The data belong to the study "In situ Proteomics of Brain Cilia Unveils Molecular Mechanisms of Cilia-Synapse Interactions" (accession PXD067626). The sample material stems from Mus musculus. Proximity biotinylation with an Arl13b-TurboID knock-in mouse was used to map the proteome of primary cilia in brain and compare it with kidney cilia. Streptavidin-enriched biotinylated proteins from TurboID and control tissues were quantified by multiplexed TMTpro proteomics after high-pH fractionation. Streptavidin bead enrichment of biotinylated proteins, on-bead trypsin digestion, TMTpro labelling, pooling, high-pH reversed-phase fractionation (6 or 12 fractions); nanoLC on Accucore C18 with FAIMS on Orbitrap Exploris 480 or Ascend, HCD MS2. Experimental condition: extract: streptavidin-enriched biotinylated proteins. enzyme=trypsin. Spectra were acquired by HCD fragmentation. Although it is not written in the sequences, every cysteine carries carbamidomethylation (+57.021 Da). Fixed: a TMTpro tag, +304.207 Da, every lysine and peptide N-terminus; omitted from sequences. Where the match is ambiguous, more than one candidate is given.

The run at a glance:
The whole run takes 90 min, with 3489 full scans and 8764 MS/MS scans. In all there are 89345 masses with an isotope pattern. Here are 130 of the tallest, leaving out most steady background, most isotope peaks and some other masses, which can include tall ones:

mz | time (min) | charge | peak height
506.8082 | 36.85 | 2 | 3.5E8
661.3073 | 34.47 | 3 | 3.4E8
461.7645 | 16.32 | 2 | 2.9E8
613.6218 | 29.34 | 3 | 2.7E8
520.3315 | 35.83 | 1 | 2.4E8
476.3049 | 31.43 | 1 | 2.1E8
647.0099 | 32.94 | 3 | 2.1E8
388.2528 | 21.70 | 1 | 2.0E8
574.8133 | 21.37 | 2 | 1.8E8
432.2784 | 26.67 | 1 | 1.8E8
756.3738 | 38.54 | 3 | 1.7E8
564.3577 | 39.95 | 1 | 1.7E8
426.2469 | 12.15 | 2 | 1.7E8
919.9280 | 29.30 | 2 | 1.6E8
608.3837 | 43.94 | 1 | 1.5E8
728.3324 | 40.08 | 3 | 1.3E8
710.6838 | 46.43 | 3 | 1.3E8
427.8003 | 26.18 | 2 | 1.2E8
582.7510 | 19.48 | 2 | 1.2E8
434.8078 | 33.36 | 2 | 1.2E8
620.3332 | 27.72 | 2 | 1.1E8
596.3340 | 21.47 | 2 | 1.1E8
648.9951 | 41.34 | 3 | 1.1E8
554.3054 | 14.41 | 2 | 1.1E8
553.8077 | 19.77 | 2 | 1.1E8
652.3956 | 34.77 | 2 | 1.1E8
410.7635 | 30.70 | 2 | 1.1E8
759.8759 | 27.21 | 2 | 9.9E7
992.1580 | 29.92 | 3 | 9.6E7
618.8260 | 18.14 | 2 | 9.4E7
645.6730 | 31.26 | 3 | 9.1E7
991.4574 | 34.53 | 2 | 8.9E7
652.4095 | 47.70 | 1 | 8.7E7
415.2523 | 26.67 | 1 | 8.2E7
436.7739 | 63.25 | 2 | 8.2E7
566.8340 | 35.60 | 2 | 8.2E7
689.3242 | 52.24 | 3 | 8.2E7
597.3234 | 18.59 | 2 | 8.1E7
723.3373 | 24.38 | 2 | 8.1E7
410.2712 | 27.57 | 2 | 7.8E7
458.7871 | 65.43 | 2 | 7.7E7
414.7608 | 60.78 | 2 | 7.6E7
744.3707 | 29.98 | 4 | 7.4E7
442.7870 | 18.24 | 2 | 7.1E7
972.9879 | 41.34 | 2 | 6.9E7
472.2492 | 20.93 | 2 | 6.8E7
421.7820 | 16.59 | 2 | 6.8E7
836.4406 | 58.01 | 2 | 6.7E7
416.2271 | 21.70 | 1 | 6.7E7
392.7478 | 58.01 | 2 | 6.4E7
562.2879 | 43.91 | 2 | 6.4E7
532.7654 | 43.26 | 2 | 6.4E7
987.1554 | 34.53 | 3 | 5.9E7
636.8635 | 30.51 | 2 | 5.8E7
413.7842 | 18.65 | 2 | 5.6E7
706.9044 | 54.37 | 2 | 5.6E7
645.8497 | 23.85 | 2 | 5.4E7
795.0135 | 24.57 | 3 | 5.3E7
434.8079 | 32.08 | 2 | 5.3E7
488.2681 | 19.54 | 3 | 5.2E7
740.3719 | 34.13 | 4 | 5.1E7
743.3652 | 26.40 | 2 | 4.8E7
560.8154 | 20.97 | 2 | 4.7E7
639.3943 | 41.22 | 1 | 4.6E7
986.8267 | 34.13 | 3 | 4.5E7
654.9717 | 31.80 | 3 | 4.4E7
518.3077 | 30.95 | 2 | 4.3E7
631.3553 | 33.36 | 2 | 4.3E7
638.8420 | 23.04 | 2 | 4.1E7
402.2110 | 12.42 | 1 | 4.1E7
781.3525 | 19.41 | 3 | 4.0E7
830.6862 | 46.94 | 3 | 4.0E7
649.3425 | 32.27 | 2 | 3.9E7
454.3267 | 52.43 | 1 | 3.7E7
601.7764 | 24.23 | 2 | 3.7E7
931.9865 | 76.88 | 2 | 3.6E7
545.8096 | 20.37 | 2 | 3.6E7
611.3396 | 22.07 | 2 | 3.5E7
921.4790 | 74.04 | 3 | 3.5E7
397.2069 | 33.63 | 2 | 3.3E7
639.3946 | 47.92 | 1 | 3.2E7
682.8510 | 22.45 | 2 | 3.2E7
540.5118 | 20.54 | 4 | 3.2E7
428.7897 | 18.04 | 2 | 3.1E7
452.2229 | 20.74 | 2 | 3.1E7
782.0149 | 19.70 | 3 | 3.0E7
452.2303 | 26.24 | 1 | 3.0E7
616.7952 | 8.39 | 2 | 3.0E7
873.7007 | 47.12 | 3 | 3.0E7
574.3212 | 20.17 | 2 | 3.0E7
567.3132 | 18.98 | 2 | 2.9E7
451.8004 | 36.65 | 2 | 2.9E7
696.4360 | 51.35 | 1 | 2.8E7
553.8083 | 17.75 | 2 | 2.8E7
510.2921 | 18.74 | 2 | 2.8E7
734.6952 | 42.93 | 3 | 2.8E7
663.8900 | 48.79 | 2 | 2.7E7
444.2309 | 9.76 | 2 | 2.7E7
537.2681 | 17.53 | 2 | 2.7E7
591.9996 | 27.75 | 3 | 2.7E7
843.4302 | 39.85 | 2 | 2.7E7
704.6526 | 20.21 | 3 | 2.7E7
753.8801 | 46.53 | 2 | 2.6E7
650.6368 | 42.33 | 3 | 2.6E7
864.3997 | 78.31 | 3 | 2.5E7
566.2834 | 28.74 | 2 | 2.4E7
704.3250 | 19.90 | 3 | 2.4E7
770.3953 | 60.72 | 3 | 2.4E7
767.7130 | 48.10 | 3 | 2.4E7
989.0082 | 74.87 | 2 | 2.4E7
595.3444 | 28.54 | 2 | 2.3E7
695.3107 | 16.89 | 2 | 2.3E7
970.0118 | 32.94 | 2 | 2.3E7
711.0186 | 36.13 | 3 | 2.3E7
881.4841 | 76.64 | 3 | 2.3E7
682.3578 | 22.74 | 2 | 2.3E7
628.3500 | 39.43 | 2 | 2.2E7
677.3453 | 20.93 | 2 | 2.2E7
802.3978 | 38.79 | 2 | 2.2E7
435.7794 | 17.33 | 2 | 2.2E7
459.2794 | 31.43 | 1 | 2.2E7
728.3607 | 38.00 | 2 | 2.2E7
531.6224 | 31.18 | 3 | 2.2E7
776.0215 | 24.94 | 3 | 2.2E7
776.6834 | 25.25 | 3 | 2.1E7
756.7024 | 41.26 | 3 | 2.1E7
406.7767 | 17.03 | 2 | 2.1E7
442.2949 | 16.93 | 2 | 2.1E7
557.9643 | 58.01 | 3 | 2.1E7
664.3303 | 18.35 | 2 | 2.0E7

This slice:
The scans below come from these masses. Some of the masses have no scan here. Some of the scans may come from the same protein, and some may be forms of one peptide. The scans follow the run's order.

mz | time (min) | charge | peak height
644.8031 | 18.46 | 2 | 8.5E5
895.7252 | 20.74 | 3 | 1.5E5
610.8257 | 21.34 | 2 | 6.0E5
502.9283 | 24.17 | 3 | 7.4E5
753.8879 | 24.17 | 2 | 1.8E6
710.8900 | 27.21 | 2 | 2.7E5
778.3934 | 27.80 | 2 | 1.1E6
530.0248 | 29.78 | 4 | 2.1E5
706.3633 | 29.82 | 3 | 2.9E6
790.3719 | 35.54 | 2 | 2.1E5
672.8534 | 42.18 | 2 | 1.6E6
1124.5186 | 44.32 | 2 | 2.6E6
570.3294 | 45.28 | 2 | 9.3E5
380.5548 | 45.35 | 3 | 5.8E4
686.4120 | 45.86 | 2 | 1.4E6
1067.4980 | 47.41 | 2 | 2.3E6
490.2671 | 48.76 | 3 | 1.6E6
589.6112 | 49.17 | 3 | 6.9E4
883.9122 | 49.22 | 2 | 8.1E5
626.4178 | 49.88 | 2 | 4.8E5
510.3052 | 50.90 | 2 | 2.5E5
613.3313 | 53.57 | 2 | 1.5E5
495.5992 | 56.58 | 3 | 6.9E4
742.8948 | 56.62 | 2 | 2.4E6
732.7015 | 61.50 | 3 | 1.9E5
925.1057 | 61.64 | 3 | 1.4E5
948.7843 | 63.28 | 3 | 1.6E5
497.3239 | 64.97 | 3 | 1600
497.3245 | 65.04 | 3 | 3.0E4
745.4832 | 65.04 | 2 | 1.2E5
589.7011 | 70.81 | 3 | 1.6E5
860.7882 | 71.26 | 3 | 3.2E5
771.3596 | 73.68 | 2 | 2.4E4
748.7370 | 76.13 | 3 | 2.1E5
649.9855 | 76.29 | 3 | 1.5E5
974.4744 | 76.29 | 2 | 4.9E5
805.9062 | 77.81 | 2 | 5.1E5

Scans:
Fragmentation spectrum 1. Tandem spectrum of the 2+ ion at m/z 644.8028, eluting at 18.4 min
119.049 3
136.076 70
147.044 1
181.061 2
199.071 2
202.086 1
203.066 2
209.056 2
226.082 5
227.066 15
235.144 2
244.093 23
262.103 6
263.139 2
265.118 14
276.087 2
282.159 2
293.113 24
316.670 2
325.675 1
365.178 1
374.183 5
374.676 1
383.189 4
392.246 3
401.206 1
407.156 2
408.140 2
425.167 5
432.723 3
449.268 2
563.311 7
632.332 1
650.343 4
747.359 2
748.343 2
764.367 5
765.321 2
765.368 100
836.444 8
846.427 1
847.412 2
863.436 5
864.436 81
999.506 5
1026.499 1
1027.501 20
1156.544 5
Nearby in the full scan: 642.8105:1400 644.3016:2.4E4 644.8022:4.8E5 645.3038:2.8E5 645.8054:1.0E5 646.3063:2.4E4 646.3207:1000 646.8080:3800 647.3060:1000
Call: SGNSDVYEN, 0.99
Identified fragments: 765.368: b5+; 864.436: b6+; 136.076: Y immonium; 293.113: internal YE; 244.093: y2-H2O+; 1027.501: b7+; 265.118: internal YE-CO; 836.444: a6+; 563.311: b3+; 262.103: y2+; 999.506: a7+; 1156.544: b8+; 425.167: y3+; 650.343: b4+; 392.246: b1+; 449.268: b2+; 407.156: y3-H2O+; 235.144: internal VY-CO; 747.359: b5-H2O+; 748.343: b5-NH3+; 847.412: b6-NH3+; 263.139: internal VY; 203.066: internal SD; 408.140: y3-NH3+; 846.427: b6-H2O+; 632.332: b4-H2O+

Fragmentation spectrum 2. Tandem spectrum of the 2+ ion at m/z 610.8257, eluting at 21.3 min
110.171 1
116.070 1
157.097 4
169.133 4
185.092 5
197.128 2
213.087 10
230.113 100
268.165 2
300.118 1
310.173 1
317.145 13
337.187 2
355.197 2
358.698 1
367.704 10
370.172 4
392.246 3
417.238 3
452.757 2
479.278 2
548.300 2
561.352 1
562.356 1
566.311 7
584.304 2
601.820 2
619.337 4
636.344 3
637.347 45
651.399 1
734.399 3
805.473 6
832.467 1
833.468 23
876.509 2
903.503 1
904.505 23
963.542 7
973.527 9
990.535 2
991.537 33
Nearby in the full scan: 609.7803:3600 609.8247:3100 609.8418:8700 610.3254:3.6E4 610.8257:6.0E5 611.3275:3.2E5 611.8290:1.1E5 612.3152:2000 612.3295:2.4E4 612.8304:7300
Call: SSSAPVASPN, 0.99
Identified fragments: 230.113: y2+; 637.347: b4+; 991.537: b8+; 833.468: b6+; 904.505: b7+; 317.145: y3+; 213.087: y2-NH3+; 973.527: b8-H2O+; 566.311: b3+; 963.542: a8+; 805.473: a6+; 185.092: internal SP; 619.337: b4-H2O+; 370.172: y4-H2O+; 157.097: internal SP-CO; 169.133: internal PV-CO; 734.399: b5+; 392.246: b1+; 355.197: internal SAPV; 268.165: internal APV; 197.128: internal PV; 601.820: precursor-H2O++; 479.278: b2+; 876.509: a7+; 584.304: y6+; 548.300: b3-H2O+; 300.118: y3-NH3+

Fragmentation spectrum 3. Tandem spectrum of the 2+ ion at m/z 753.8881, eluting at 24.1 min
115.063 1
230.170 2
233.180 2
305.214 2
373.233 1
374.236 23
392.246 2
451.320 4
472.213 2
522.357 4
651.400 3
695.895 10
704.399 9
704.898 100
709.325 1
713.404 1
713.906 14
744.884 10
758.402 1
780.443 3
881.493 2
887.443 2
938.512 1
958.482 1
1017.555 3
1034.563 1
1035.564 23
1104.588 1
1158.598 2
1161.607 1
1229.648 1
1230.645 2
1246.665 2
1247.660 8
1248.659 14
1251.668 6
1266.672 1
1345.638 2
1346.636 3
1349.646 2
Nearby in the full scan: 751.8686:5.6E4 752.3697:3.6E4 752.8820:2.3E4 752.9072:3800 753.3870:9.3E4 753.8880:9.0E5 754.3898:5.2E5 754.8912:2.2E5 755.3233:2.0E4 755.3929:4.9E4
Call: S[Phospho]PGTEEAK, 0.99
Identified fragments: 704.898: precursor-H3PO4++; 1035.564: y7+; 744.884: precursor-H2O++; 522.357: y2+; 451.320: y1+; 651.400: y3+; 1017.555: y7-H2O+; 780.443: y4+; 472.213: b1+; 305.214: whole tag; 887.443: b6-H3PO4+; 881.493: y5+; 958.482: b7-H3PO4+; 938.512: y6+; 709.325: b4-H2O+; 758.402: b5-H3PO4+

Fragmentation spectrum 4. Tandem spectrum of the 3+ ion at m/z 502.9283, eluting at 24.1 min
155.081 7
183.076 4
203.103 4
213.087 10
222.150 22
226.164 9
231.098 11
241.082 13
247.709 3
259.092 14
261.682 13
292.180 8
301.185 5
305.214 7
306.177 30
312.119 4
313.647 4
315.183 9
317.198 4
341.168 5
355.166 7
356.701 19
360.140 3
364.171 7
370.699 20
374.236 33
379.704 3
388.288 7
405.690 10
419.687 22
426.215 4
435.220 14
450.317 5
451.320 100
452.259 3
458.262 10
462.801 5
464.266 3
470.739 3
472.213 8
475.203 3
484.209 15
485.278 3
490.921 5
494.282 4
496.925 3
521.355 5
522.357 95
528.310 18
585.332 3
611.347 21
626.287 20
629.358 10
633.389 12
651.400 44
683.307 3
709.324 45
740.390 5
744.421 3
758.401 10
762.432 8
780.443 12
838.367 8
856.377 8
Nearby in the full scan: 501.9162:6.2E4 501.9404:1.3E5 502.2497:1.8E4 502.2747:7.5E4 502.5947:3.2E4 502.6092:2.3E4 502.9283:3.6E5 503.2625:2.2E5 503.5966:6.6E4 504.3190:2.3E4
The same neutral mass as scan 3, in a different charge state and at about the same time. Recurring here: that scan's b1+, y1+, y2+, y3+ and y4+.
Call: S[Phospho]PGTEEAK, 0.99
Identified fragments: 451.320: y1+; 522.357: y2+; 709.324: b4-H2O+; 651.400: y3+; 626.287: b3+; 528.310: b3-H3PO4+; 259.092: internal EE; 261.682: y2++; 241.082: internal EE-H2O; 633.389: y3-H2O+; 780.443: y4+; 231.098: internal TE; 629.358: b4-H3PO4+; 758.401: b5-H3PO4+; 213.087: internal TE-H2O; 226.164: y1++; 472.213: b1+; 838.367: b5-H2O+; 856.377: b5+; 762.432: y4-H2O+; 155.081: internal PG; 305.214: whole tag; 203.103: internal TE-CO; 317.198: y3-H2O++; 496.925: precursor-H2O+++; 360.140: internal TEE

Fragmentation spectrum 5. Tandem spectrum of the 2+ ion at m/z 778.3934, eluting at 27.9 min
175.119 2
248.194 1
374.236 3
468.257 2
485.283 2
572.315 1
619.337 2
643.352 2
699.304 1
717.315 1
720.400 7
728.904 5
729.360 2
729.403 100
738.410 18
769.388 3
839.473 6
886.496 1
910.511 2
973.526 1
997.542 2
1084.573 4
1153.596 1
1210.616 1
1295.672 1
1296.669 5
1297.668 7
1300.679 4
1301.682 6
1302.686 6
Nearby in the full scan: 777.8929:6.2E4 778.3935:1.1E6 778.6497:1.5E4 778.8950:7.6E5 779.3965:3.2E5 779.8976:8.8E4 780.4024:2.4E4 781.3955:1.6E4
Call: S[Phospho]SSAPVASPNVR, 0.98
Identified fragments: 729.403: precursor-H3PO4++; 839.473: y8+; 1084.573: y11+; 769.388: precursor-H2O++; 175.119: y1+; 619.337: b4-H3PO4+; 485.283: y4+; 910.511: y9+; 997.542: y10+; 468.257: y4-NH3+; 643.352: y6+; 572.315: y5+; 699.304: b4-H2O+; 973.526: b8-H3PO4+; 717.315: b4+; 886.496: b7-H3PO4+

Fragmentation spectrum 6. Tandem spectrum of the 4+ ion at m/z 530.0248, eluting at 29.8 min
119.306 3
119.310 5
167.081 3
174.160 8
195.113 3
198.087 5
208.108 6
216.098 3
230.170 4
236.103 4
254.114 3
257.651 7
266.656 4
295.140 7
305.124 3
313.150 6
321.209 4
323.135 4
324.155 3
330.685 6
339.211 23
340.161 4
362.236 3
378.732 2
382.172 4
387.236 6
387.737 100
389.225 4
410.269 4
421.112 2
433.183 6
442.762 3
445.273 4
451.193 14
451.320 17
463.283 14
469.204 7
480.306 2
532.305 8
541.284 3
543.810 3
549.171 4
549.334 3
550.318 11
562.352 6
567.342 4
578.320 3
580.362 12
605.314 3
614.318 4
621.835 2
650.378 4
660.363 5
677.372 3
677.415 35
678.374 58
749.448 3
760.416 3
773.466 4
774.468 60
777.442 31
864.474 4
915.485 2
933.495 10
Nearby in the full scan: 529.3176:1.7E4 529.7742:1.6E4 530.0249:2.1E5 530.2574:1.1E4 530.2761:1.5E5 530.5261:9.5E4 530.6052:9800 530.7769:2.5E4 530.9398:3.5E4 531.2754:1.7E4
Call: GTSQVSS[Phospho]PSQPPEK, 0.98
Identified fragments: 387.737: y4++; 774.468: y4+; 678.374: b4+; 677.415: y3+; 777.442: b5+; 339.211: y3++; 451.320: y1+; 463.283: b2+; 580.362: y2+; 550.318: b3+; 933.495: b7-H3PO4+; 532.305: b3-H2O+; 295.140: internal PSQ-H2O; 313.150: internal PSQ; 562.352: y2-H2O+; 198.087: internal SQ-H2O; 660.363: b4-H2O+; 864.474: b6+; 445.273: b2-H2O+; 650.378: a4+; 749.448: a5+; 543.810: y7++; 362.236: b1+; 195.113: internal PP; 216.098: internal SQ; 760.416: b5-NH3+; 578.320: y8-H3PO4++; 324.155: internal PPE; 442.762: y5-H2O++; 378.732: y4-H2O++; 621.835: y9-H3PO4++

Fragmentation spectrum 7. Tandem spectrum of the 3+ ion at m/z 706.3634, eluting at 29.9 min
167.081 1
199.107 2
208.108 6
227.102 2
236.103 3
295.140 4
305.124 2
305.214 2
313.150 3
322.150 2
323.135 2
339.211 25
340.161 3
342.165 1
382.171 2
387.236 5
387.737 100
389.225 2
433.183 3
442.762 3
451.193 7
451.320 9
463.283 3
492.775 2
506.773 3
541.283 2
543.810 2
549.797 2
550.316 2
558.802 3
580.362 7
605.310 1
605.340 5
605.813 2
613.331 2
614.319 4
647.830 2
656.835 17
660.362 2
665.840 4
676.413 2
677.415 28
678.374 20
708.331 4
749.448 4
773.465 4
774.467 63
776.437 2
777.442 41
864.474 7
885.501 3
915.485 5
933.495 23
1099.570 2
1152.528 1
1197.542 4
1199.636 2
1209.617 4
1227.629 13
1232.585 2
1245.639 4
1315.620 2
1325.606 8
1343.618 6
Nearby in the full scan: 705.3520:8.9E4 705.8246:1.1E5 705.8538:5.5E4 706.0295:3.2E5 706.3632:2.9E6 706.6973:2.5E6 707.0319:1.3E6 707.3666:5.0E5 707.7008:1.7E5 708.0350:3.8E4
Same neutral mass as scan 6, at another charge and at about the same time. Recurring here: that scan's b6+, y1+, y2+, y3+, y3++, y4+, y4++ and y7++.
Call: GTSQVSS[Phospho]PSQPPEK, 0.99
Identified fragments: 387.737: y4++; 774.467: y4+; 777.442: b5+; 677.415: y3+; 339.211: y3++; 933.495: b7-H3PO4+; 678.374: b4+; 451.320: y1+; 1325.606: b10-H2O+; 580.362: y2+; 864.474: b6+; 1343.618: b10+; 1197.542: b9-H2O+; 749.448: a5+; 1245.639: b10-H3PO4+; 295.140: internal PSQ-H2O; 313.150: internal PSQ; 442.762: y5-H2O++; 885.501: y5-NH3+; 463.283: b2+; 227.102: internal PE; 660.362: b4-H2O+; 543.810: y7++; 550.316: b3+; 199.107: internal PE-CO; 305.214: whole tag; 1315.620: a10+

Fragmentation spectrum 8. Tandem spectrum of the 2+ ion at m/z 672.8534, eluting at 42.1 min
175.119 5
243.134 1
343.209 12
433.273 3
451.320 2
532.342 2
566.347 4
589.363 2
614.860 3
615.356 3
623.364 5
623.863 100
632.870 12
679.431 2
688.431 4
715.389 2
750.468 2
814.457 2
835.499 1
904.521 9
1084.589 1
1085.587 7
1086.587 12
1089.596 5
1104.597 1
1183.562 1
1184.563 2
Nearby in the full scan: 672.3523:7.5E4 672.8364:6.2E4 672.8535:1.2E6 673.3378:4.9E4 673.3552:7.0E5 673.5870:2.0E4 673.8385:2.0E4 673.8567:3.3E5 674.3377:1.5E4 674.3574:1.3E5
Call: QVGVFS[Phospho]PAR, 0.99
Identified fragments: 623.863: precursor-H3PO4++; 343.209: y3+; 904.521: b6-H3PO4+; 175.119: y1+; 688.431: b4+; 433.273: b1+; 814.457: y8-H3PO4+; 715.389: y7-H3PO4+; 532.342: b2+; 589.363: b3+; 835.499: b5+

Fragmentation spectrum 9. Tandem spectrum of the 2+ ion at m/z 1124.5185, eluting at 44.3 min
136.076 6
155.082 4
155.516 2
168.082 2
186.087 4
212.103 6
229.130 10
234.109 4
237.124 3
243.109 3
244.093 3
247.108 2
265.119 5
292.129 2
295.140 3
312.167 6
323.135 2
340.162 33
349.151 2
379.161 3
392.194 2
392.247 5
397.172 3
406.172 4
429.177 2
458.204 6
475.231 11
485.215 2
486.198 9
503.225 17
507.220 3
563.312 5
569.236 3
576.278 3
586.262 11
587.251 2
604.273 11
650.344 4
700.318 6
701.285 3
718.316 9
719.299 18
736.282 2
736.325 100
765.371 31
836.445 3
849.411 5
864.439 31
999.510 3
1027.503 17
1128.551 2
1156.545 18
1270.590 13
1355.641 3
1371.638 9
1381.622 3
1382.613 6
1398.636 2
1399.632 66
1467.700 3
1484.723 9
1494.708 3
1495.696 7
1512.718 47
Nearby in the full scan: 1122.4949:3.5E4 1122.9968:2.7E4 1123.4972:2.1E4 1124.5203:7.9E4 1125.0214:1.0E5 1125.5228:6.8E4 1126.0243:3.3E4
Against scan 1, the neutral mass is about 959.43 Da heavier. Shared peaks include that scan's b1+, b3+, b4+, b5+, b6+, b7+ and b8+.
Call: SGNSDVYENEIPGGQYTN, 0.99
Identified fragments: 736.325: y7+; 1399.632: b10+; 1512.718: b11+; 340.162: internal PGGQ; 765.371: b5+; 864.439: b6+; 1156.545: b8+; 719.299: y7-NH3+; 1027.503: b7+; 503.225: internal PGGQY; 1270.590: b9+; 604.273: internal PGGQYT; 1371.638: a10+; 718.316: y7-H2O+; 1484.723: a11+; 1495.696: b11-NH3+; 212.103: internal PGG; 136.076: Y immonium; 1382.613: b10-NH3+; 849.411: y8+; 563.312: b3+; 392.247: b1+; 265.119: internal YT; 234.109: y2+; 155.082: internal PG; 406.172: internal GGQY; 650.344: b4+; 186.087: internal GQ; 1381.622: b10-H2O+; 397.172: y3+; 237.124: internal YT-CO; 379.161: y3-H2O+; 1494.708: b11-H2O+; 999.510: a7+; 836.445: a6+; 243.109: internal GGQ; 507.220: y4-H2O+; 244.093: internal EN; 349.151: internal GQY; 292.129: internal QY; 247.108: internal YT-H2O; 1128.551: a8+

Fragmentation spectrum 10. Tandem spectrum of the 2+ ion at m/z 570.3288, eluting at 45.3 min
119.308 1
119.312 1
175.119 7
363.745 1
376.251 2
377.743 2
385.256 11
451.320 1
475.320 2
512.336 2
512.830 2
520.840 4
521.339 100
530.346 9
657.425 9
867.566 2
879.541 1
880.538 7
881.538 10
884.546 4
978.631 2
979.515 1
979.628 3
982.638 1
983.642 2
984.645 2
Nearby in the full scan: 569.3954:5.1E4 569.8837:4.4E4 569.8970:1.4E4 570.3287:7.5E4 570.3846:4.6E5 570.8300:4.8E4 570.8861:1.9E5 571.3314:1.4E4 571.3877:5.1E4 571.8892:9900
Call: AVLS[Phospho]PIR, 0.95
Identified fragments: 521.339: precursor-H3PO4++; 385.256: y3+; 657.425: b4-H3PO4+; 175.119: y1+; 376.251: b1+; 475.320: b2+; 867.566: b6-H3PO4+

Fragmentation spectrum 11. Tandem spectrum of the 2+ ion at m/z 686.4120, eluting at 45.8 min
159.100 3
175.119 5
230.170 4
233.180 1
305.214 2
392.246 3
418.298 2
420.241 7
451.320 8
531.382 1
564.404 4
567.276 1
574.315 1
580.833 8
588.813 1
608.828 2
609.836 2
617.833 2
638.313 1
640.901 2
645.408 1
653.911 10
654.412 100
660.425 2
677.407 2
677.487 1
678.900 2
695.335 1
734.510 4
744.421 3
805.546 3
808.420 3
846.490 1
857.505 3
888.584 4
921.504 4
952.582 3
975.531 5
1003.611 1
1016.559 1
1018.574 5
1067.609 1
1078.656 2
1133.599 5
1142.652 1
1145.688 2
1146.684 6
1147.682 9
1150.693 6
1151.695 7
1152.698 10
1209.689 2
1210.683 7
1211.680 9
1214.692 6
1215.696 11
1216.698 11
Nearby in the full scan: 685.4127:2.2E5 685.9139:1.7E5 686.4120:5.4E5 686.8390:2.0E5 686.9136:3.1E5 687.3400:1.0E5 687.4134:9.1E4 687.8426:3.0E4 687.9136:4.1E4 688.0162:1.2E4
Call: DM[Oxidation]AGLLK, 0.90
Identified fragments: 654.412: precursor-CH4SO++; 451.320: y1+; 420.241: b1+; 564.404: y2+; 888.584: y6-CH4SO+; 734.510: y4+; 921.504: b6+; 952.582: y6+; 857.505: b6-CH4SO+; 808.420: b5+; 392.246: a1+; 744.421: b5-CH4SO+; 805.546: y5+; 677.407: precursor-H2O++; 305.214: whole tag; 638.313: b3+; 574.315: b3-CH4SO+; 695.335: b4+; 567.276: b2+; 677.487: y3+

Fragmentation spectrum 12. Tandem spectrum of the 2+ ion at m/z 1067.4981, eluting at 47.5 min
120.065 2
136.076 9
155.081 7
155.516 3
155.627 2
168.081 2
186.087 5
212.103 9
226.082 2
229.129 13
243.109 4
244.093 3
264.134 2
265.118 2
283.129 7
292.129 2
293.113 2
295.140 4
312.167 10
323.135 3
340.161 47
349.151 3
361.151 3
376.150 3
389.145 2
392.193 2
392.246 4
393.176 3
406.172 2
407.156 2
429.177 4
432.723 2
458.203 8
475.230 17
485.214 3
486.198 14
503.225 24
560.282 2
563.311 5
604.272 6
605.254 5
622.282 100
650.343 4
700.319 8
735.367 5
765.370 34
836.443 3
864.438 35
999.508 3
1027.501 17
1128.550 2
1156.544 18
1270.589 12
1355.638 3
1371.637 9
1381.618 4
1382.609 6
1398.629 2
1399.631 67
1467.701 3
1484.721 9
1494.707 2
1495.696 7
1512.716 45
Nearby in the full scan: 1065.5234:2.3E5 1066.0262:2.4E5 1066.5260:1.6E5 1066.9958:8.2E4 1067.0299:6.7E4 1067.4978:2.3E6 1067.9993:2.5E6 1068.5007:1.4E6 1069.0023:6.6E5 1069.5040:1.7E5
Relative to scan 9, this peptide measures about 114.04 Da lighter. Shared peaks include that scan's b4+, b5+, b6+, b7+, b8+, b9+, b10+ and b11+. Shifted by that mass: that scan's y2+ to 120.065 (y1+ here), y3+ to 283.129 (y2+ here), y7+ to 622.282 (y6+ here), y8+ to 735.367 (y7+ here).
Call: SGNSDVYENEIPGGQYT, 0.99
Identified fragments: 622.282: y6+; 1399.631: b10+; 340.161: internal PGGQ; 1512.716: b11+; 864.438: b6+; 765.370: b5+; 503.225: internal PGGQY; 1156.544: b8+; 1027.501: b7+; 1270.589: b9+; 136.076: Y immonium; 212.103: internal PGG; 1371.637: a10+; 1484.721: a11+; 155.081: internal PG; 283.129: y2+; 1495.696: b11-NH3+; 1382.609: b10-NH3+; 604.272: y6-H2O+; 605.254: y6-NH3+; 563.311: b3+; 735.367: y7+; 186.087: internal GQ; 243.109: internal GGQ; 650.343: b4+; 392.246: b1+; 1381.618: b10-H2O+; 836.443: a6+; 999.508: a7+; 393.176: y3-H2O+; 244.093: internal EN; 349.151: internal GQY; 1494.707: b11-H2O+; 406.172: internal GGQY; 1128.550: a8+; 226.082: internal EN-H2O; 292.129: internal QY; 265.118: y2-H2O+; 120.065: y1+; 293.113: internal YE; 407.156: internal YEN; 389.145: internal YEN-H2O; 264.134: internal QY-CO

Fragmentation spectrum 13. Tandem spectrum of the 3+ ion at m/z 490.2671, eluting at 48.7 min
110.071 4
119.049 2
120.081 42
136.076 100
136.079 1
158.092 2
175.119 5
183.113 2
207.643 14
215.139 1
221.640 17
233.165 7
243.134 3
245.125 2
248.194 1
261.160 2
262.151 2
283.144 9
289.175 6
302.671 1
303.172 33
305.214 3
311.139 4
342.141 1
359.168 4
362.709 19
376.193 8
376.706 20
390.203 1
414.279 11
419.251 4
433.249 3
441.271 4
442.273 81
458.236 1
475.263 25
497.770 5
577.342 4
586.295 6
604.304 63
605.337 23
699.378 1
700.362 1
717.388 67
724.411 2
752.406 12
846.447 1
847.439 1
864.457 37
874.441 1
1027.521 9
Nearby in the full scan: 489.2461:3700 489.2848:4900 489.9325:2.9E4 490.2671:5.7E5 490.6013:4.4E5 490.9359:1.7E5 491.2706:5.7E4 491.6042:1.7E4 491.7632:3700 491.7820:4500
Call: HYFIEVNSR, 0.99
Identified fragments: 136.076: Y immonium; 442.273: b1+; 717.388: y6+; 604.304: y5+; 120.081: F immonium; 864.457: y7+; 303.172: b2++; 475.263: y4+; 605.337: b2+; 376.706: b3++; 221.640: b1++; 752.406: b3+; 414.279: a1+; 283.144: internal YF-CO; 1027.521: y8+; 376.193: y3+; 233.165: internal FI-CO; 586.295: y5-H2O+; 497.770: b5++; 175.119: y1+; 359.168: y3-NH3+; 110.071: H immonium; 311.139: internal YF; 577.342: a2+; 433.249: b4++; 305.214: whole tag; 243.134: internal IE; 262.151: y2+; 724.411: a3+; 245.125: y2-NH3+; 261.160: internal FI; 158.092: y1-NH3+; 215.139: internal IE-CO; 846.447: y7-H2O+; 700.362: y6-NH3+; 699.378: y6-H2O+; 458.236: y4-NH3+; 847.439: y7-NH3+; 390.203: internal FIE

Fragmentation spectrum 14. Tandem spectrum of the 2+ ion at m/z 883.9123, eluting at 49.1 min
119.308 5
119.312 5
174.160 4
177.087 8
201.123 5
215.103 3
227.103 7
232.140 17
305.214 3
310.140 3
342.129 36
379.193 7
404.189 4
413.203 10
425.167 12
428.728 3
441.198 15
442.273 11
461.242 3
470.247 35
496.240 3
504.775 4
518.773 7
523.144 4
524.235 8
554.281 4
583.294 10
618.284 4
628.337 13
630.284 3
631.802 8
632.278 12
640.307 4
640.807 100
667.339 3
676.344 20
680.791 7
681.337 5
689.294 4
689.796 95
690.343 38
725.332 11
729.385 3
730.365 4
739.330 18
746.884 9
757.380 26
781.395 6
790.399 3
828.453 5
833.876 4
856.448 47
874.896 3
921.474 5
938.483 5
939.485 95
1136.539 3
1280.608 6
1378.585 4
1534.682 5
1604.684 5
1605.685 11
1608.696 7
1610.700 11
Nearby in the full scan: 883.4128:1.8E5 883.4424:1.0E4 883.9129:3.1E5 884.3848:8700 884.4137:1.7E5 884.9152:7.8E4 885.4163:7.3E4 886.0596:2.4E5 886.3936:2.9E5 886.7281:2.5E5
Call: HGEEVT[Phospho]PEDVLSA, 0.99
Identified fragments: 640.807: b9-H3PO4++; 689.796: b9++; 939.485: b6-H3PO4+; 856.448: b5+; 690.343: b10-H3PO4++; 342.129: internal PED; 470.247: b6-H3PO4++; 757.380: b4+; 739.330: b10++; 441.198: internal PEDV; 628.337: b3+; 632.278: b8++; 442.273: b1+; 583.294: b8-H3PO4++; 746.884: b11-H3PO4++; 177.087: y2+; 227.103: internal PE; 680.791: b9-H2O++; 518.773: b7-H3PO4++; 1280.608: b9-H3PO4+; 828.453: a5+; 201.123: internal LS; 554.281: internal PEDVL; 1378.585: b9+; 523.144: internal T[Phospho]PED; 730.365: y7+; 790.399: b12-H3PO4++; 215.103: internal DV; 305.214: whole tag; 729.385: a4+

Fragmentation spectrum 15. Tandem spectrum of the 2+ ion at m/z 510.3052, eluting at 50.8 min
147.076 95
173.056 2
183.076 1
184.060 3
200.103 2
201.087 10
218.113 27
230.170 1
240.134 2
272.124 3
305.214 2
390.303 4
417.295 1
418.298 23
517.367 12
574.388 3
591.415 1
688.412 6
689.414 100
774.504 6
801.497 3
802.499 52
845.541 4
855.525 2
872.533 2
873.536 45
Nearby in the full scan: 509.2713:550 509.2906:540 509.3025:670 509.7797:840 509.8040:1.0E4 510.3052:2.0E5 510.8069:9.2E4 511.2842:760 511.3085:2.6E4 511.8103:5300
Call: IVGDLAQ, 0.99
Identified fragments: 689.414: b4+; 147.076: y1+; 802.499: b5+; 873.536: b6+; 218.113: y2+; 418.298: b1+; 517.367: b2+; 201.087: y2-NH3+; 774.504: a5+; 845.541: a6+; 390.303: a1+; 574.388: b3+; 272.124: internal VGD; 200.103: y2-H2O+; 173.056: internal GD; 305.214: whole tag; 855.525: b6-H2O+

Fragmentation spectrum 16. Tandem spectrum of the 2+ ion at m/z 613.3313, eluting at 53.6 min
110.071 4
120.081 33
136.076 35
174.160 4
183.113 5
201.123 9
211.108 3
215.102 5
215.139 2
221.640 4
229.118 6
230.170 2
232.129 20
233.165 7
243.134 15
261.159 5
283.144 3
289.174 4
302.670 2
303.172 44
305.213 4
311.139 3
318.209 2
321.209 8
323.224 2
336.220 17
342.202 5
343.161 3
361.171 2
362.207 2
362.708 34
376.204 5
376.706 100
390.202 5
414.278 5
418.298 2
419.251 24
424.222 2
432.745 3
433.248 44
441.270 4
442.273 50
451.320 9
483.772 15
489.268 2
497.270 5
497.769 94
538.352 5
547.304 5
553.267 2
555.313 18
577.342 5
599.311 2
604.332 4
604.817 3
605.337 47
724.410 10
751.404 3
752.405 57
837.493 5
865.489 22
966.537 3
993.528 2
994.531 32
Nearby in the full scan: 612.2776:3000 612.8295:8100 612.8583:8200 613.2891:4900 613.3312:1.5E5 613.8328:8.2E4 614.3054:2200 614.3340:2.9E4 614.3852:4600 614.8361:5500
Compared with scan 13, this peptide measures about 243.13 Da lighter. Recurring here: scan 13's b1+, b2+, b3+, b4++ and b5++. Shifted by that mass: that scan's y4+ to 232.129 (y2+ here), y5+ to 361.171 (y3+ here).
Call: HYFIEVN, 0.98
Identified fragments: 497.769: b5++; 752.405: b3+; 442.273: b1+; 605.337: b2+; 433.248: b4++; 136.076: Y immonium; 120.081: F immonium; 994.531: b5+; 865.489: b4+; 232.129: y2+; 243.134: internal IE; 724.410: a3+; 201.123: internal EV-CO; 233.165: internal FI-CO; 229.118: internal EV; 837.493: a4+; 414.278: a1+; 215.102: y2-NH3+; 261.159: internal FI; 342.202: internal IEV; 577.342: a2+; 390.202: internal FIE; 547.304: b6++; 305.213: whole tag; 110.071: H immonium; 311.139: internal YF; 283.144: internal YF-CO; 343.161: y3-H2O+; 211.108: internal EV-H2O; 966.537: a5+; 604.817: precursor-NH3++; 215.139: internal IE-CO; 489.268: internal FIEV; 361.171: y3+; 424.222: internal YFI; 553.267: internal YFIE

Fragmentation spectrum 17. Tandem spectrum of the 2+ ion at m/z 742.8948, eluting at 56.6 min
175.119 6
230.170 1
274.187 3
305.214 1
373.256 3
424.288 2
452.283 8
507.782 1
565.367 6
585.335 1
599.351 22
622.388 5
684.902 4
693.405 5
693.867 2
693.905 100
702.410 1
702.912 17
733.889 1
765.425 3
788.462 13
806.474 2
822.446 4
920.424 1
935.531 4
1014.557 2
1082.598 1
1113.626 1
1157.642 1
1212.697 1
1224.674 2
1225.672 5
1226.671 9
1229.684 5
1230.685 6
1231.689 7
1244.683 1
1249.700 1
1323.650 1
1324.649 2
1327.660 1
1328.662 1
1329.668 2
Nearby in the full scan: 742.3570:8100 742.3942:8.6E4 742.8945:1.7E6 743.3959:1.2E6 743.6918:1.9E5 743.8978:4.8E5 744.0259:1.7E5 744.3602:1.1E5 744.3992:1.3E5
Call: FIGPS[Phospho]PEVVR, 0.98
Identified fragments: 693.905: precursor-H3PO4++; 599.351: y5+; 788.462: b5-H3PO4+; 452.283: b1+; 565.367: b2+; 175.119: y1+; 622.388: b3+; 935.531: y9-H3PO4+; 822.446: y8-H3PO4+; 765.425: y7-H3PO4+; 373.256: y3+; 274.187: y2+; 424.288: a1+; 1014.557: b7-H3PO4+; 305.214: whole tag; 920.424: y8+; 1212.697: b9-H3PO4+; 1113.626: b8-H3PO4+; 733.889: precursor-H2O++

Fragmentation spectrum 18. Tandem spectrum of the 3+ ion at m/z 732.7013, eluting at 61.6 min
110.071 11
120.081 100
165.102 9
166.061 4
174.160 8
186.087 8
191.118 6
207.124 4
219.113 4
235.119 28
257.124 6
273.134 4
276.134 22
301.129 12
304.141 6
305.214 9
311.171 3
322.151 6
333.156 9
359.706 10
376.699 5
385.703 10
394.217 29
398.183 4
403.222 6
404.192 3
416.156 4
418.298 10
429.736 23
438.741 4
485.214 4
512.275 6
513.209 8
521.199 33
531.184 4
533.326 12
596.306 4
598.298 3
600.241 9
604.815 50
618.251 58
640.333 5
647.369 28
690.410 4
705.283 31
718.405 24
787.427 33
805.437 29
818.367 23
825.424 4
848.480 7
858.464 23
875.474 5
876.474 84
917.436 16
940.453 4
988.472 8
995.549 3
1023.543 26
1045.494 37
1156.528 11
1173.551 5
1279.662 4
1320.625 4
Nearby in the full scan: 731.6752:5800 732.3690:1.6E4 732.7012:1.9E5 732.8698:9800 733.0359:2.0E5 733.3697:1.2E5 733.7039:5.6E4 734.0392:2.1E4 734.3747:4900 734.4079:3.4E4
Call: LDNASAFQGAVISPHYDS, 0.99
Identified fragments: 120.081: F immonium; 876.474: b6+; 618.251: y5+; 1045.494: y10+; 787.427: b5-H2O+; 521.199: y4+; 705.283: y6+; 805.437: b5+; 235.119: internal PH; 647.369: b3+; 1023.543: b7+; 718.405: b4+; 818.367: y7+; 858.464: b6-H2O+; 276.134: internal FQ; 917.436: y8+; 301.129: internal HY; 533.326: b2+; 1156.528: y11-NH3+; 110.071: H immonium; 418.298: b1+; 333.156: internal FQG; 600.241: y5-H2O+; 305.214: whole tag; 988.472: y9+; 513.209: internal PHYD; 186.087: internal NA; 848.480: a6+; 191.118: internal AF-CO; 322.151: internal SPH; 257.124: internal QGA; 304.141: internal SPH-H2O; 1173.551: y11+; 273.134: internal HY-CO; 207.124: internal PH-CO; 398.183: internal PHY; 416.156: internal HYD; 1279.662: b10+; 485.214: internal SPHY; 219.113: internal AF; 1320.625: y12+; 690.410: a4+; 995.549: a7+; 404.192: internal AFQG

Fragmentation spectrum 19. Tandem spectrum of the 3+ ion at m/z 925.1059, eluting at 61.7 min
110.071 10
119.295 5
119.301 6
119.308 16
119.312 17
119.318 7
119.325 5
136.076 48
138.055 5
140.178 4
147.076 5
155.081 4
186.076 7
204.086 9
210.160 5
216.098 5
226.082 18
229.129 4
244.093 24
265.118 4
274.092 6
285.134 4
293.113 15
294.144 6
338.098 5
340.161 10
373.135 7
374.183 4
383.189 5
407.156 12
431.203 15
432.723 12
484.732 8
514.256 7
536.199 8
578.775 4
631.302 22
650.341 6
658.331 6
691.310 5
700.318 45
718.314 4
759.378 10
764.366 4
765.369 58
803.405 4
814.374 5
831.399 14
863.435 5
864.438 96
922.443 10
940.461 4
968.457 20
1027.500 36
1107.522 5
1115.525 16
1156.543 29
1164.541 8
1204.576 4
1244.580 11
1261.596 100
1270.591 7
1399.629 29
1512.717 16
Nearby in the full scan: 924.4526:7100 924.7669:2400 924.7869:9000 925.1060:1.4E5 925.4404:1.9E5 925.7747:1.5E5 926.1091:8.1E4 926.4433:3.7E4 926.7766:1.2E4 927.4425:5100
Relative to scan 9, this peptide measures about 525.27 Da heavier. Recurring here: that scan's b4+, b5+, b6+, b7+, b8+, b9+, b10+ and b11+. Shifted by that mass: scan 9's y2+ to 759.378 (y6+ here), y3+ to 922.443 (y7+ here), y7+ to 1261.596 (y11+ here).
Call: SGNSDVYENEIPGGQYTNLHFQ, 0.99
Identified fragments: 1261.596: y11+; 864.438: b6+; 765.369: b5+; 136.076: Y immonium; 1027.500: b7+; 1156.543: b8+; 1399.629: b10+; 244.093: internal EN; 631.302: y11++; 226.082: internal EN-H2O; 1512.717: b11+; 293.113: internal YE; 431.203: y3+; 407.156: internal YEN; 1244.580: y11-NH3+; 340.161: internal PGGQ; 922.443: y7+; 110.071: H immonium; 759.378: y6+; 1164.541: y10+; 536.199: internal YENE; 373.135: internal ENE; 1270.591: b9+; 294.144: y2+; 658.331: y5+; 650.341: b4+; 1107.522: y9+; 216.098: internal TN; 147.076: y1+; 285.134: internal HF; 265.118: internal YT; 155.081: internal PG

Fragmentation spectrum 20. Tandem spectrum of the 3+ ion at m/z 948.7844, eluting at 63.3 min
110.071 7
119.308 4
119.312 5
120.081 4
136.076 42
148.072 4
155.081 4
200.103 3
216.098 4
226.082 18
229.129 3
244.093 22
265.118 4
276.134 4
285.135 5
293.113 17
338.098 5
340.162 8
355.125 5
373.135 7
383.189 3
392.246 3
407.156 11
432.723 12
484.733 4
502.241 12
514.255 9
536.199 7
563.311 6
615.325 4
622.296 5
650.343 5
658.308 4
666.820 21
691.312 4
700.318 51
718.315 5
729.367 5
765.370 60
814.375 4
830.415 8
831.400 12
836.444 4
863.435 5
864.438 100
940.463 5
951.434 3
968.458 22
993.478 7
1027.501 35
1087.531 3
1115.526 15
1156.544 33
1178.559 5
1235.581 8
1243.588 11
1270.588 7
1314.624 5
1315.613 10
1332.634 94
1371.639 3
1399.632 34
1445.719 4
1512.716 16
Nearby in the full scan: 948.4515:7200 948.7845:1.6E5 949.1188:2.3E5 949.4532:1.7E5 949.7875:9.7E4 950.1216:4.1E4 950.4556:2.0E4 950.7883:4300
Relative to scan 19, this peptide measures about 71.04 Da heavier. Recurring here: scan 19's b4+, b5+, b6+, b7+, b8+, b9+, b10+ and b11+. Moved by the same mass: that scan's y3+ to 502.241 (y4+ here), y5+ to 729.367 (y6+ here), y6+ to 830.415 (y7+ here), y7+ to 993.478 (y8+ here), y9+ to 1178.559 (y10+ here).
Call: SGNSDVYENEIPGGQYTNLHFQA, 0.99
Identified fragments: 864.438: b6+; 1332.634: y12+; 765.370: b5+; 136.076: Y immonium; 1027.501: b7+; 1399.632: b10+; 1156.544: b8+; 244.093: internal EN; 666.820: y12++; 226.082: internal EN-H2O; 293.113: internal YE; 1512.716: b11+; 502.241: y4+; 407.156: internal YEN; 1315.613: y12-NH3+; 340.162: internal PGGQ; 1235.581: y11+; 830.415: y7+; 110.071: H immonium; 993.478: y8+; 1270.588: b9+; 536.199: internal YENE; 373.135: internal ENE; 563.311: b3+; 355.125: internal ENE-H2O; 1178.559: y10+; 285.135: internal HF; 1314.624: y12-H2O+; 729.367: y6+; 650.343: b4+; 276.134: internal FQ; 836.444: a6+; 265.118: internal YT; 658.308: y12-NH3++; 216.098: internal TN; 1445.719: y13+; 615.325: y5+; 155.081: internal PG; 120.081: F immonium; 392.246: b1+; 200.103: y2-H2O+; 1371.639: a10+

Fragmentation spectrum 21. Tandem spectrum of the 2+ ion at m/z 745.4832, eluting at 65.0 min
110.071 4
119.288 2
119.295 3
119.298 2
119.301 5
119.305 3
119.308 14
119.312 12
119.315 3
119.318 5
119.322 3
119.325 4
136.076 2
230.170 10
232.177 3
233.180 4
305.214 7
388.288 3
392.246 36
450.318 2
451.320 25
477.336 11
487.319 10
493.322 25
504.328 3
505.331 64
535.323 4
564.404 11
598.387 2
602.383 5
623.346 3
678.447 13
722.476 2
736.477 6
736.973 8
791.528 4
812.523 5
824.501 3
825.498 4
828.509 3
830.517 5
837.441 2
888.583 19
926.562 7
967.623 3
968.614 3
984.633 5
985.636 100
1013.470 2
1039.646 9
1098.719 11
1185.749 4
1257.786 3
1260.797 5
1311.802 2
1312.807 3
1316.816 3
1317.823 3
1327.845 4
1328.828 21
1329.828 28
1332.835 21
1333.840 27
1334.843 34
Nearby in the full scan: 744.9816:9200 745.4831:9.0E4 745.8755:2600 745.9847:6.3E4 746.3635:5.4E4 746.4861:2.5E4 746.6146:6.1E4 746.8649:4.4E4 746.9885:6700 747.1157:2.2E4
Call: SLPPLNLK, 0.99
Identified fragments: 985.636: y6+; 505.331: b2+; 392.246: b1+; 451.320: y1+; 493.322: y6++; 888.583: y5+; 678.447: y3+; 477.336: a2+; 564.404: y2+; 1098.719: y7+; 487.319: b2-H2O+; 1039.646: b7+; 736.973: precursor-NH3++; 926.562: b6+; 305.214: whole tag; 736.477: precursor-H2O++; 602.383: b3+; 812.523: b5+; 535.323: internal PPLNL; 791.528: y4+; 968.614: y6-NH3+

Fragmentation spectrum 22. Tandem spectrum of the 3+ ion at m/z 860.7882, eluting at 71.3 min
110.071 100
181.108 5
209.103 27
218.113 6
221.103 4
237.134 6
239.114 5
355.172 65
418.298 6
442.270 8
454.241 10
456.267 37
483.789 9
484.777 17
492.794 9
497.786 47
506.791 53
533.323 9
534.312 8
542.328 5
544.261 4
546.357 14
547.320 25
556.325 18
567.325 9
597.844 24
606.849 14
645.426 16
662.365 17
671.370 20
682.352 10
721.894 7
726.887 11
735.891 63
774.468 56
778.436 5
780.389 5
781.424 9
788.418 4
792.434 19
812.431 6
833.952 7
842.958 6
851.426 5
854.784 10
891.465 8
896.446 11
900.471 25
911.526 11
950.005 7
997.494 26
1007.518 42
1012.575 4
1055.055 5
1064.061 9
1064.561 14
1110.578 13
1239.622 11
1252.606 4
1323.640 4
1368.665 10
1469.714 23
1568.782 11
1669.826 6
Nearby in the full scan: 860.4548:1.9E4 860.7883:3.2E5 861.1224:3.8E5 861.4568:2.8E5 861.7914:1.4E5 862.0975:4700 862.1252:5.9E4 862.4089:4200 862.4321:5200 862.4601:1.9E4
Call: LQVEHTVTEEITDVDLVHAQ, 0.99
Identified fragments: 110.071: H immonium; 355.172: y3+; 735.891: b10++; 774.468: b4+; 506.791: b6++; 497.786: b6-H2O++; 1007.518: b15++; 456.267: b5++; 209.103: internal HA; 997.494: y9+; 900.471: b13++; 547.320: b7-H2O++; 597.844: b8-H2O++; 1469.714: y13+; 671.370: b9++; 792.434: b11++; 556.325: b7++; 662.365: b9-H2O++; 645.426: b3+; 1064.561: b16++ isotope; 546.357: b2+; 606.849: b8++; 1110.578: y10+; 726.887: b10-H2O++; 1568.782: y14+; 911.526: b5+; 1239.622: y11+; 896.446: y8+; 854.784: precursor-H2O+++; 454.241: y4+; 682.352: y6+; 1368.665: y12+; 567.325: y5+; 781.424: y7+; 1064.061: b16++; 891.465: b13-H2O++; 833.952: b12-H2O++; 950.005: b14++; 842.958: b12++; 237.134: internal VH; 418.298: b1+; 218.113: y2+; 1669.826: y15+; 1055.055: b16-H2O++; 239.114: internal HT; 181.108: internal HA-CO; 1012.575: b6+; 221.103: internal HT-H2O

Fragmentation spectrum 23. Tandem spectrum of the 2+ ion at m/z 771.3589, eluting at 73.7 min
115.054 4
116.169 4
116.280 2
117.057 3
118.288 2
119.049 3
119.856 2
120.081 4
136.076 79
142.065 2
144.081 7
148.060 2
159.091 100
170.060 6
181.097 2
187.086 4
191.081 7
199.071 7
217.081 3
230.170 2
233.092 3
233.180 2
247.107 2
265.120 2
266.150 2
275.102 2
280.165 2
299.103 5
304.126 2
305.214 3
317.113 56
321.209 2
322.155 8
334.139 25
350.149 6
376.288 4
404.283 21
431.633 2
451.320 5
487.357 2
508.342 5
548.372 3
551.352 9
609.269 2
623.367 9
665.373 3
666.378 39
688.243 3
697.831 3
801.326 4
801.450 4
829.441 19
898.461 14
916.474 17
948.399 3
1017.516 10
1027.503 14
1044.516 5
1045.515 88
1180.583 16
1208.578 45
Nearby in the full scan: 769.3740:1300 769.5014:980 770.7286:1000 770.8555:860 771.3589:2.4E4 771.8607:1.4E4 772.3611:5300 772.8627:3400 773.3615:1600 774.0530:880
Call: VFDYSEYWE, 0.99
Identified fragments: 159.091: W immonium; 1045.515: b6+; 136.076: Y immonium; 1208.578: b7+; 666.378: b3+; 334.139: y2+; 404.283: b1+; 829.441: b4+; 916.474: b5+; 1180.583: a7+; 898.461: b5-H2O+; 1027.503: b6-H2O+; 1017.516: a6+; 551.352: b2+; 322.155: internal YW-CO; 199.071: internal SE-H2O; 350.149: internal YW; 120.081: F immonium; 376.288: a1+; 801.450: a4+; 217.081: internal SE; 305.214: whole tag; 148.060: y1+

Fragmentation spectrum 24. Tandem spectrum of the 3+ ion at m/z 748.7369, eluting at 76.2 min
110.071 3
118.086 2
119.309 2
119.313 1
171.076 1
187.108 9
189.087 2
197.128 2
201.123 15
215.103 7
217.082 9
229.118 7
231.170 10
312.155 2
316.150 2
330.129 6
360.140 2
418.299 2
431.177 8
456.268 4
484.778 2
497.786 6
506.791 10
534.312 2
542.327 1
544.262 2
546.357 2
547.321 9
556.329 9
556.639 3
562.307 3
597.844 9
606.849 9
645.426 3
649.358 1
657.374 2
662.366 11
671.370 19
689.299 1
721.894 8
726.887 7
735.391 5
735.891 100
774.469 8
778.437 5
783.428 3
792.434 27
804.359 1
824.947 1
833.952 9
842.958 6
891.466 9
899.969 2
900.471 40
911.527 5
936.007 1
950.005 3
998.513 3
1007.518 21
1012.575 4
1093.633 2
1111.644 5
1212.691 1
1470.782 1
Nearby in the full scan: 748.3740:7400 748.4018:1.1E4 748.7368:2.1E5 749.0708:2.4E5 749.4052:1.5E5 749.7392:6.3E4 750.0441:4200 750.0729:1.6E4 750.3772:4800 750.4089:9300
Against scan 22, the neutral mass is about 336.15 Da lighter. Recurring here: scan 22's b8++, b9++, b10++, b11++, b12++, b13++, b14++ and b15++. Moved by the same mass: scan 22's y4+ to 118.086 (y1+ here), y5+ to 231.170 (y2+ here).
Call: LQVEHTVTEEITDVDLV, 0.99
Identified fragments: 735.891: b10++; 900.471: b13++; 792.434: b11++; 1007.518: b15++; 671.370: b9++; 201.123: internal TV; 662.366: b9-H2O++; 506.791: b6++; 231.170: y2+; 891.466: b13-H2O++; 606.849: b8++; 833.952: b12-H2O++; 597.844: b8-H2O++; 217.082: internal TD; 547.321: b7-H2O++; 187.108: internal DV-CO; 556.329: b7++; 774.469: b4+; 431.177: internal TDVD; 726.887: b10-H2O++; 215.103: internal DV; 229.118: internal VE; 497.786: b6-H2O++; 842.958: b12++; 330.129: internal DVD; 911.527: b5+; 1111.644: b7+; 456.268: b5++; 1012.575: b6+; 783.428: b11-H2O++; 950.005: b14++; 998.513: b15-H2O++; 645.426: b3+; 110.071: H immonium; 360.140: internal TEE; 546.357: b2+; 189.087: internal TD-CO; 316.150: internal TDV; 418.299: b1+; 1093.633: b7-H2O+; 118.086: y1+; 1470.782: b10+; 1212.691: b8+

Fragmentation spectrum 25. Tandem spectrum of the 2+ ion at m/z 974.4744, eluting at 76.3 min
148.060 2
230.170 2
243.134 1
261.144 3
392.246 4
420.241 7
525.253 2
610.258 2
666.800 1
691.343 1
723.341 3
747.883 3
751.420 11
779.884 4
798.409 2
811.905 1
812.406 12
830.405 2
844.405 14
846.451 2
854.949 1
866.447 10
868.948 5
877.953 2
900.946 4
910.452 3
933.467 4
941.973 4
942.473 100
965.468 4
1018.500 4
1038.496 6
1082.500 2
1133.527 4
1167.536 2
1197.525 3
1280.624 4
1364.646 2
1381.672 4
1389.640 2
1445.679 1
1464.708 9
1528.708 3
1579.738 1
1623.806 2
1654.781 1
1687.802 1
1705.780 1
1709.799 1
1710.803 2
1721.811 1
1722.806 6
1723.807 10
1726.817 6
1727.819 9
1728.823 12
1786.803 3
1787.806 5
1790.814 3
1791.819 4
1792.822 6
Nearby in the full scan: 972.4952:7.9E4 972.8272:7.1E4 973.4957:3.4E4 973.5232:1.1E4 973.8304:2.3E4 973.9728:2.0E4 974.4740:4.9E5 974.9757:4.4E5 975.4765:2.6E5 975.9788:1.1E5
Call: DM[Oxidation]TLEGDDLILEIE plus a sodium ion in place of a proton (+21.982 Da), site not determined, 0.90
Identified fragments: 942.473: precursor-CH4SO++; 751.420: y6+; 866.447: y7+; 1464.708: y13-CH4SO+; 420.241: b1+; 1038.496: y9+; 392.246: a1+; 965.468: precursor-H2O++; 1133.527: b8-CH4SO+; 1018.500: b7-CH4SO+; 1280.624: y11+; 1381.672: y12+; 910.452: b5+; 1528.708: y13+; 1197.525: b8+; 261.144: y2+; 846.451: b5-CH4SO+; 1082.500: b7+; 1167.536: y10+; 148.060: y1+; 525.253: y4+; 1623.806: b12-CH4SO+; 243.134: y2-H2O+; 1687.802: b12+

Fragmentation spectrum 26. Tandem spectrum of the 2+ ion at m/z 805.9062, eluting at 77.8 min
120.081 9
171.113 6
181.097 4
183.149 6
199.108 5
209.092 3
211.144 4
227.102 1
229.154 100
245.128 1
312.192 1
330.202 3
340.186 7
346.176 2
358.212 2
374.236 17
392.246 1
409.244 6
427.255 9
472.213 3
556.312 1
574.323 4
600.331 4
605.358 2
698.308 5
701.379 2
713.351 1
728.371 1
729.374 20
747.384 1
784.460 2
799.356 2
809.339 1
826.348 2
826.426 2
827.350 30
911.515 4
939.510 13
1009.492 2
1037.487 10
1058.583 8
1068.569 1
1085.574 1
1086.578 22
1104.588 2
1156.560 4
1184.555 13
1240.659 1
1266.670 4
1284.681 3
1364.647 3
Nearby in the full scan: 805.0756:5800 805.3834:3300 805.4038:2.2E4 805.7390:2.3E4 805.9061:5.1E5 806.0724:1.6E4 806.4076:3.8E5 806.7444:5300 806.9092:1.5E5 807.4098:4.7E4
Call: S[Phospho]PEEPLFPTPL, 0.99
Identified fragments: 229.154: y2+; 827.350: b4+; 1086.578: b7-H3PO4+; 729.374: b4-H3PO4+; 939.510: b6-H3PO4+; 1184.555: b7+; 1037.487: b6+; 120.081: F immonium; 427.255: y4+; 340.186: internal EPL; 171.113: internal PT-CO; 409.244: y4-H2O+; 199.108: internal PT; 698.308: b3+; 600.331: b3-H3PO4+; 181.097: internal PT-H2O; 1156.560: a7+; 574.323: y5+; 211.144: y2-H2O+; 1284.681: b9-H3PO4+; 472.213: b1+; 209.092: internal PE-H2O; 330.202: y3+; 1364.647: b9-H2O+; 346.176: internal FPT; 1009.492: a6+; 358.212: internal PLF; 784.460: y7+; 799.356: a4+; 826.426: b5-H3PO4+; 245.128: internal FP; 556.312: y5-H2O+; 713.351: internal PEEPLF; 809.339: b4-H2O+; 227.102: internal PE; 312.192: y3-H2O+

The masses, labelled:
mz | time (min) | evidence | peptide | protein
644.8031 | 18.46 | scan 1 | SGNSDVYEN | Pc
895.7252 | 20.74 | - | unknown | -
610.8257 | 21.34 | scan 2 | SSSAPVASPN | Pc
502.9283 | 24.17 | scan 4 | S[Phospho]PGTEEAK | Mical3 (or a close relative)
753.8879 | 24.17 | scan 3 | S[Phospho]PGTEEAK | Mical3 (or a close relative)
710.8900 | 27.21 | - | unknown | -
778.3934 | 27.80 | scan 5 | S[Phospho]SSAPVASPNVR | Pc
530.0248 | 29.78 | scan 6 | GTSQVSS[Phospho]PSQPPEK | Mical3
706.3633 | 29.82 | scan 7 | GTSQVSS[Phospho]PSQPPEK | Mical3
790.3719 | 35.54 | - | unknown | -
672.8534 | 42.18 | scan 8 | QVGVFS[Phospho]PAR | Mical3
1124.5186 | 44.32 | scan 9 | SGNSDVYENEIPGGQYTN | Pc
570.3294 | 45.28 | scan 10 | AVLS[Phospho]PIR | Mical3
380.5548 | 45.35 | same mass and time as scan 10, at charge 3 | AVLS[Phospho]PIR | Mical3
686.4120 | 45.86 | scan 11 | DM[Oxidation]AGLLK | Pc
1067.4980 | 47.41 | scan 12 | SGNSDVYENEIPGGQYT | Pc
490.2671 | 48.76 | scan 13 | HYFIEVNSR | Pc
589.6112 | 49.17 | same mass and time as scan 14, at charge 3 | HGEEVT[Phospho]PEDVLSA | Pc
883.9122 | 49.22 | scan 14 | HGEEVT[Phospho]PEDVLSA | Pc
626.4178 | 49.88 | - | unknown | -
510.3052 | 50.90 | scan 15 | IVGDLAQ | Pc
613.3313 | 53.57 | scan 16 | HYFIEVN | Pc
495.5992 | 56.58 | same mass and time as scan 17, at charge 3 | FIGPS[Phospho]PEVVR | Pc
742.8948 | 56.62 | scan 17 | FIGPS[Phospho]PEVVR | Pc
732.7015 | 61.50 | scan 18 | LDNASAFQGAVISPHYDS | Pc
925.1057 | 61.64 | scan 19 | SGNSDVYENEIPGGQYTNLHFQ | Pc
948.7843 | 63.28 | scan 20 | SGNSDVYENEIPGGQYTNLHFQA | Pc
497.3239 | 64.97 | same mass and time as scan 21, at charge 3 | SLPPLNLK | Pc
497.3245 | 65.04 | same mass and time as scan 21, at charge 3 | SLPPLNLK | Pc
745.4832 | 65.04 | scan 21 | SLPPLNLK | Pc
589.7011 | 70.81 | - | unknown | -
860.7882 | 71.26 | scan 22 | LQVEHTVTEEITDVDLVHAQ | Pc
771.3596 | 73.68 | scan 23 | VFDYSEYWE | Pc
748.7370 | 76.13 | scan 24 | LQVEHTVTEEITDVDLV | Pc
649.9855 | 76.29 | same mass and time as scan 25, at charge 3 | DM[Oxidation]TLEGDDLILEIE and a sodium ion in place of a proton (+21.982 Da), position not fixed by the fragments | Pc
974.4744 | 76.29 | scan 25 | DM[Oxidation]TLEGDDLILEIE + a sodium ion in place of a proton (+21.982 Da) (site open) | Pc
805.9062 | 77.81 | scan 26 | S[Phospho]PEEPLFPTPL | Mical3

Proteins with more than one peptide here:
- Scans 1, 2, 5, 9, 11, 12, 13, 14, 15, 16, 17, 18, 19, 20, 21, 22, 23, 24 and 25: 19 peptides of Pyruvate carboxylase, mitochondrial (Pc, Q05920). These scans cover residues 19-30, 138-147, 320-348, 407-424, 742-748, 831-839, 856-878, 913-919, 981-988, 998-1010 and 1165-1178 of its 1178 residues.
- Scans 3, 4, 6, 7, 8, 10 and 26: 5 peptides of [F-actin]-monooxygenase MICAL3 (Mical3, Q8CJ19). These scans cover residues 1148-1178, 1187-1197 and 1213-1219 of its 1993 residues. 1 of the peptides could also come from a close relative.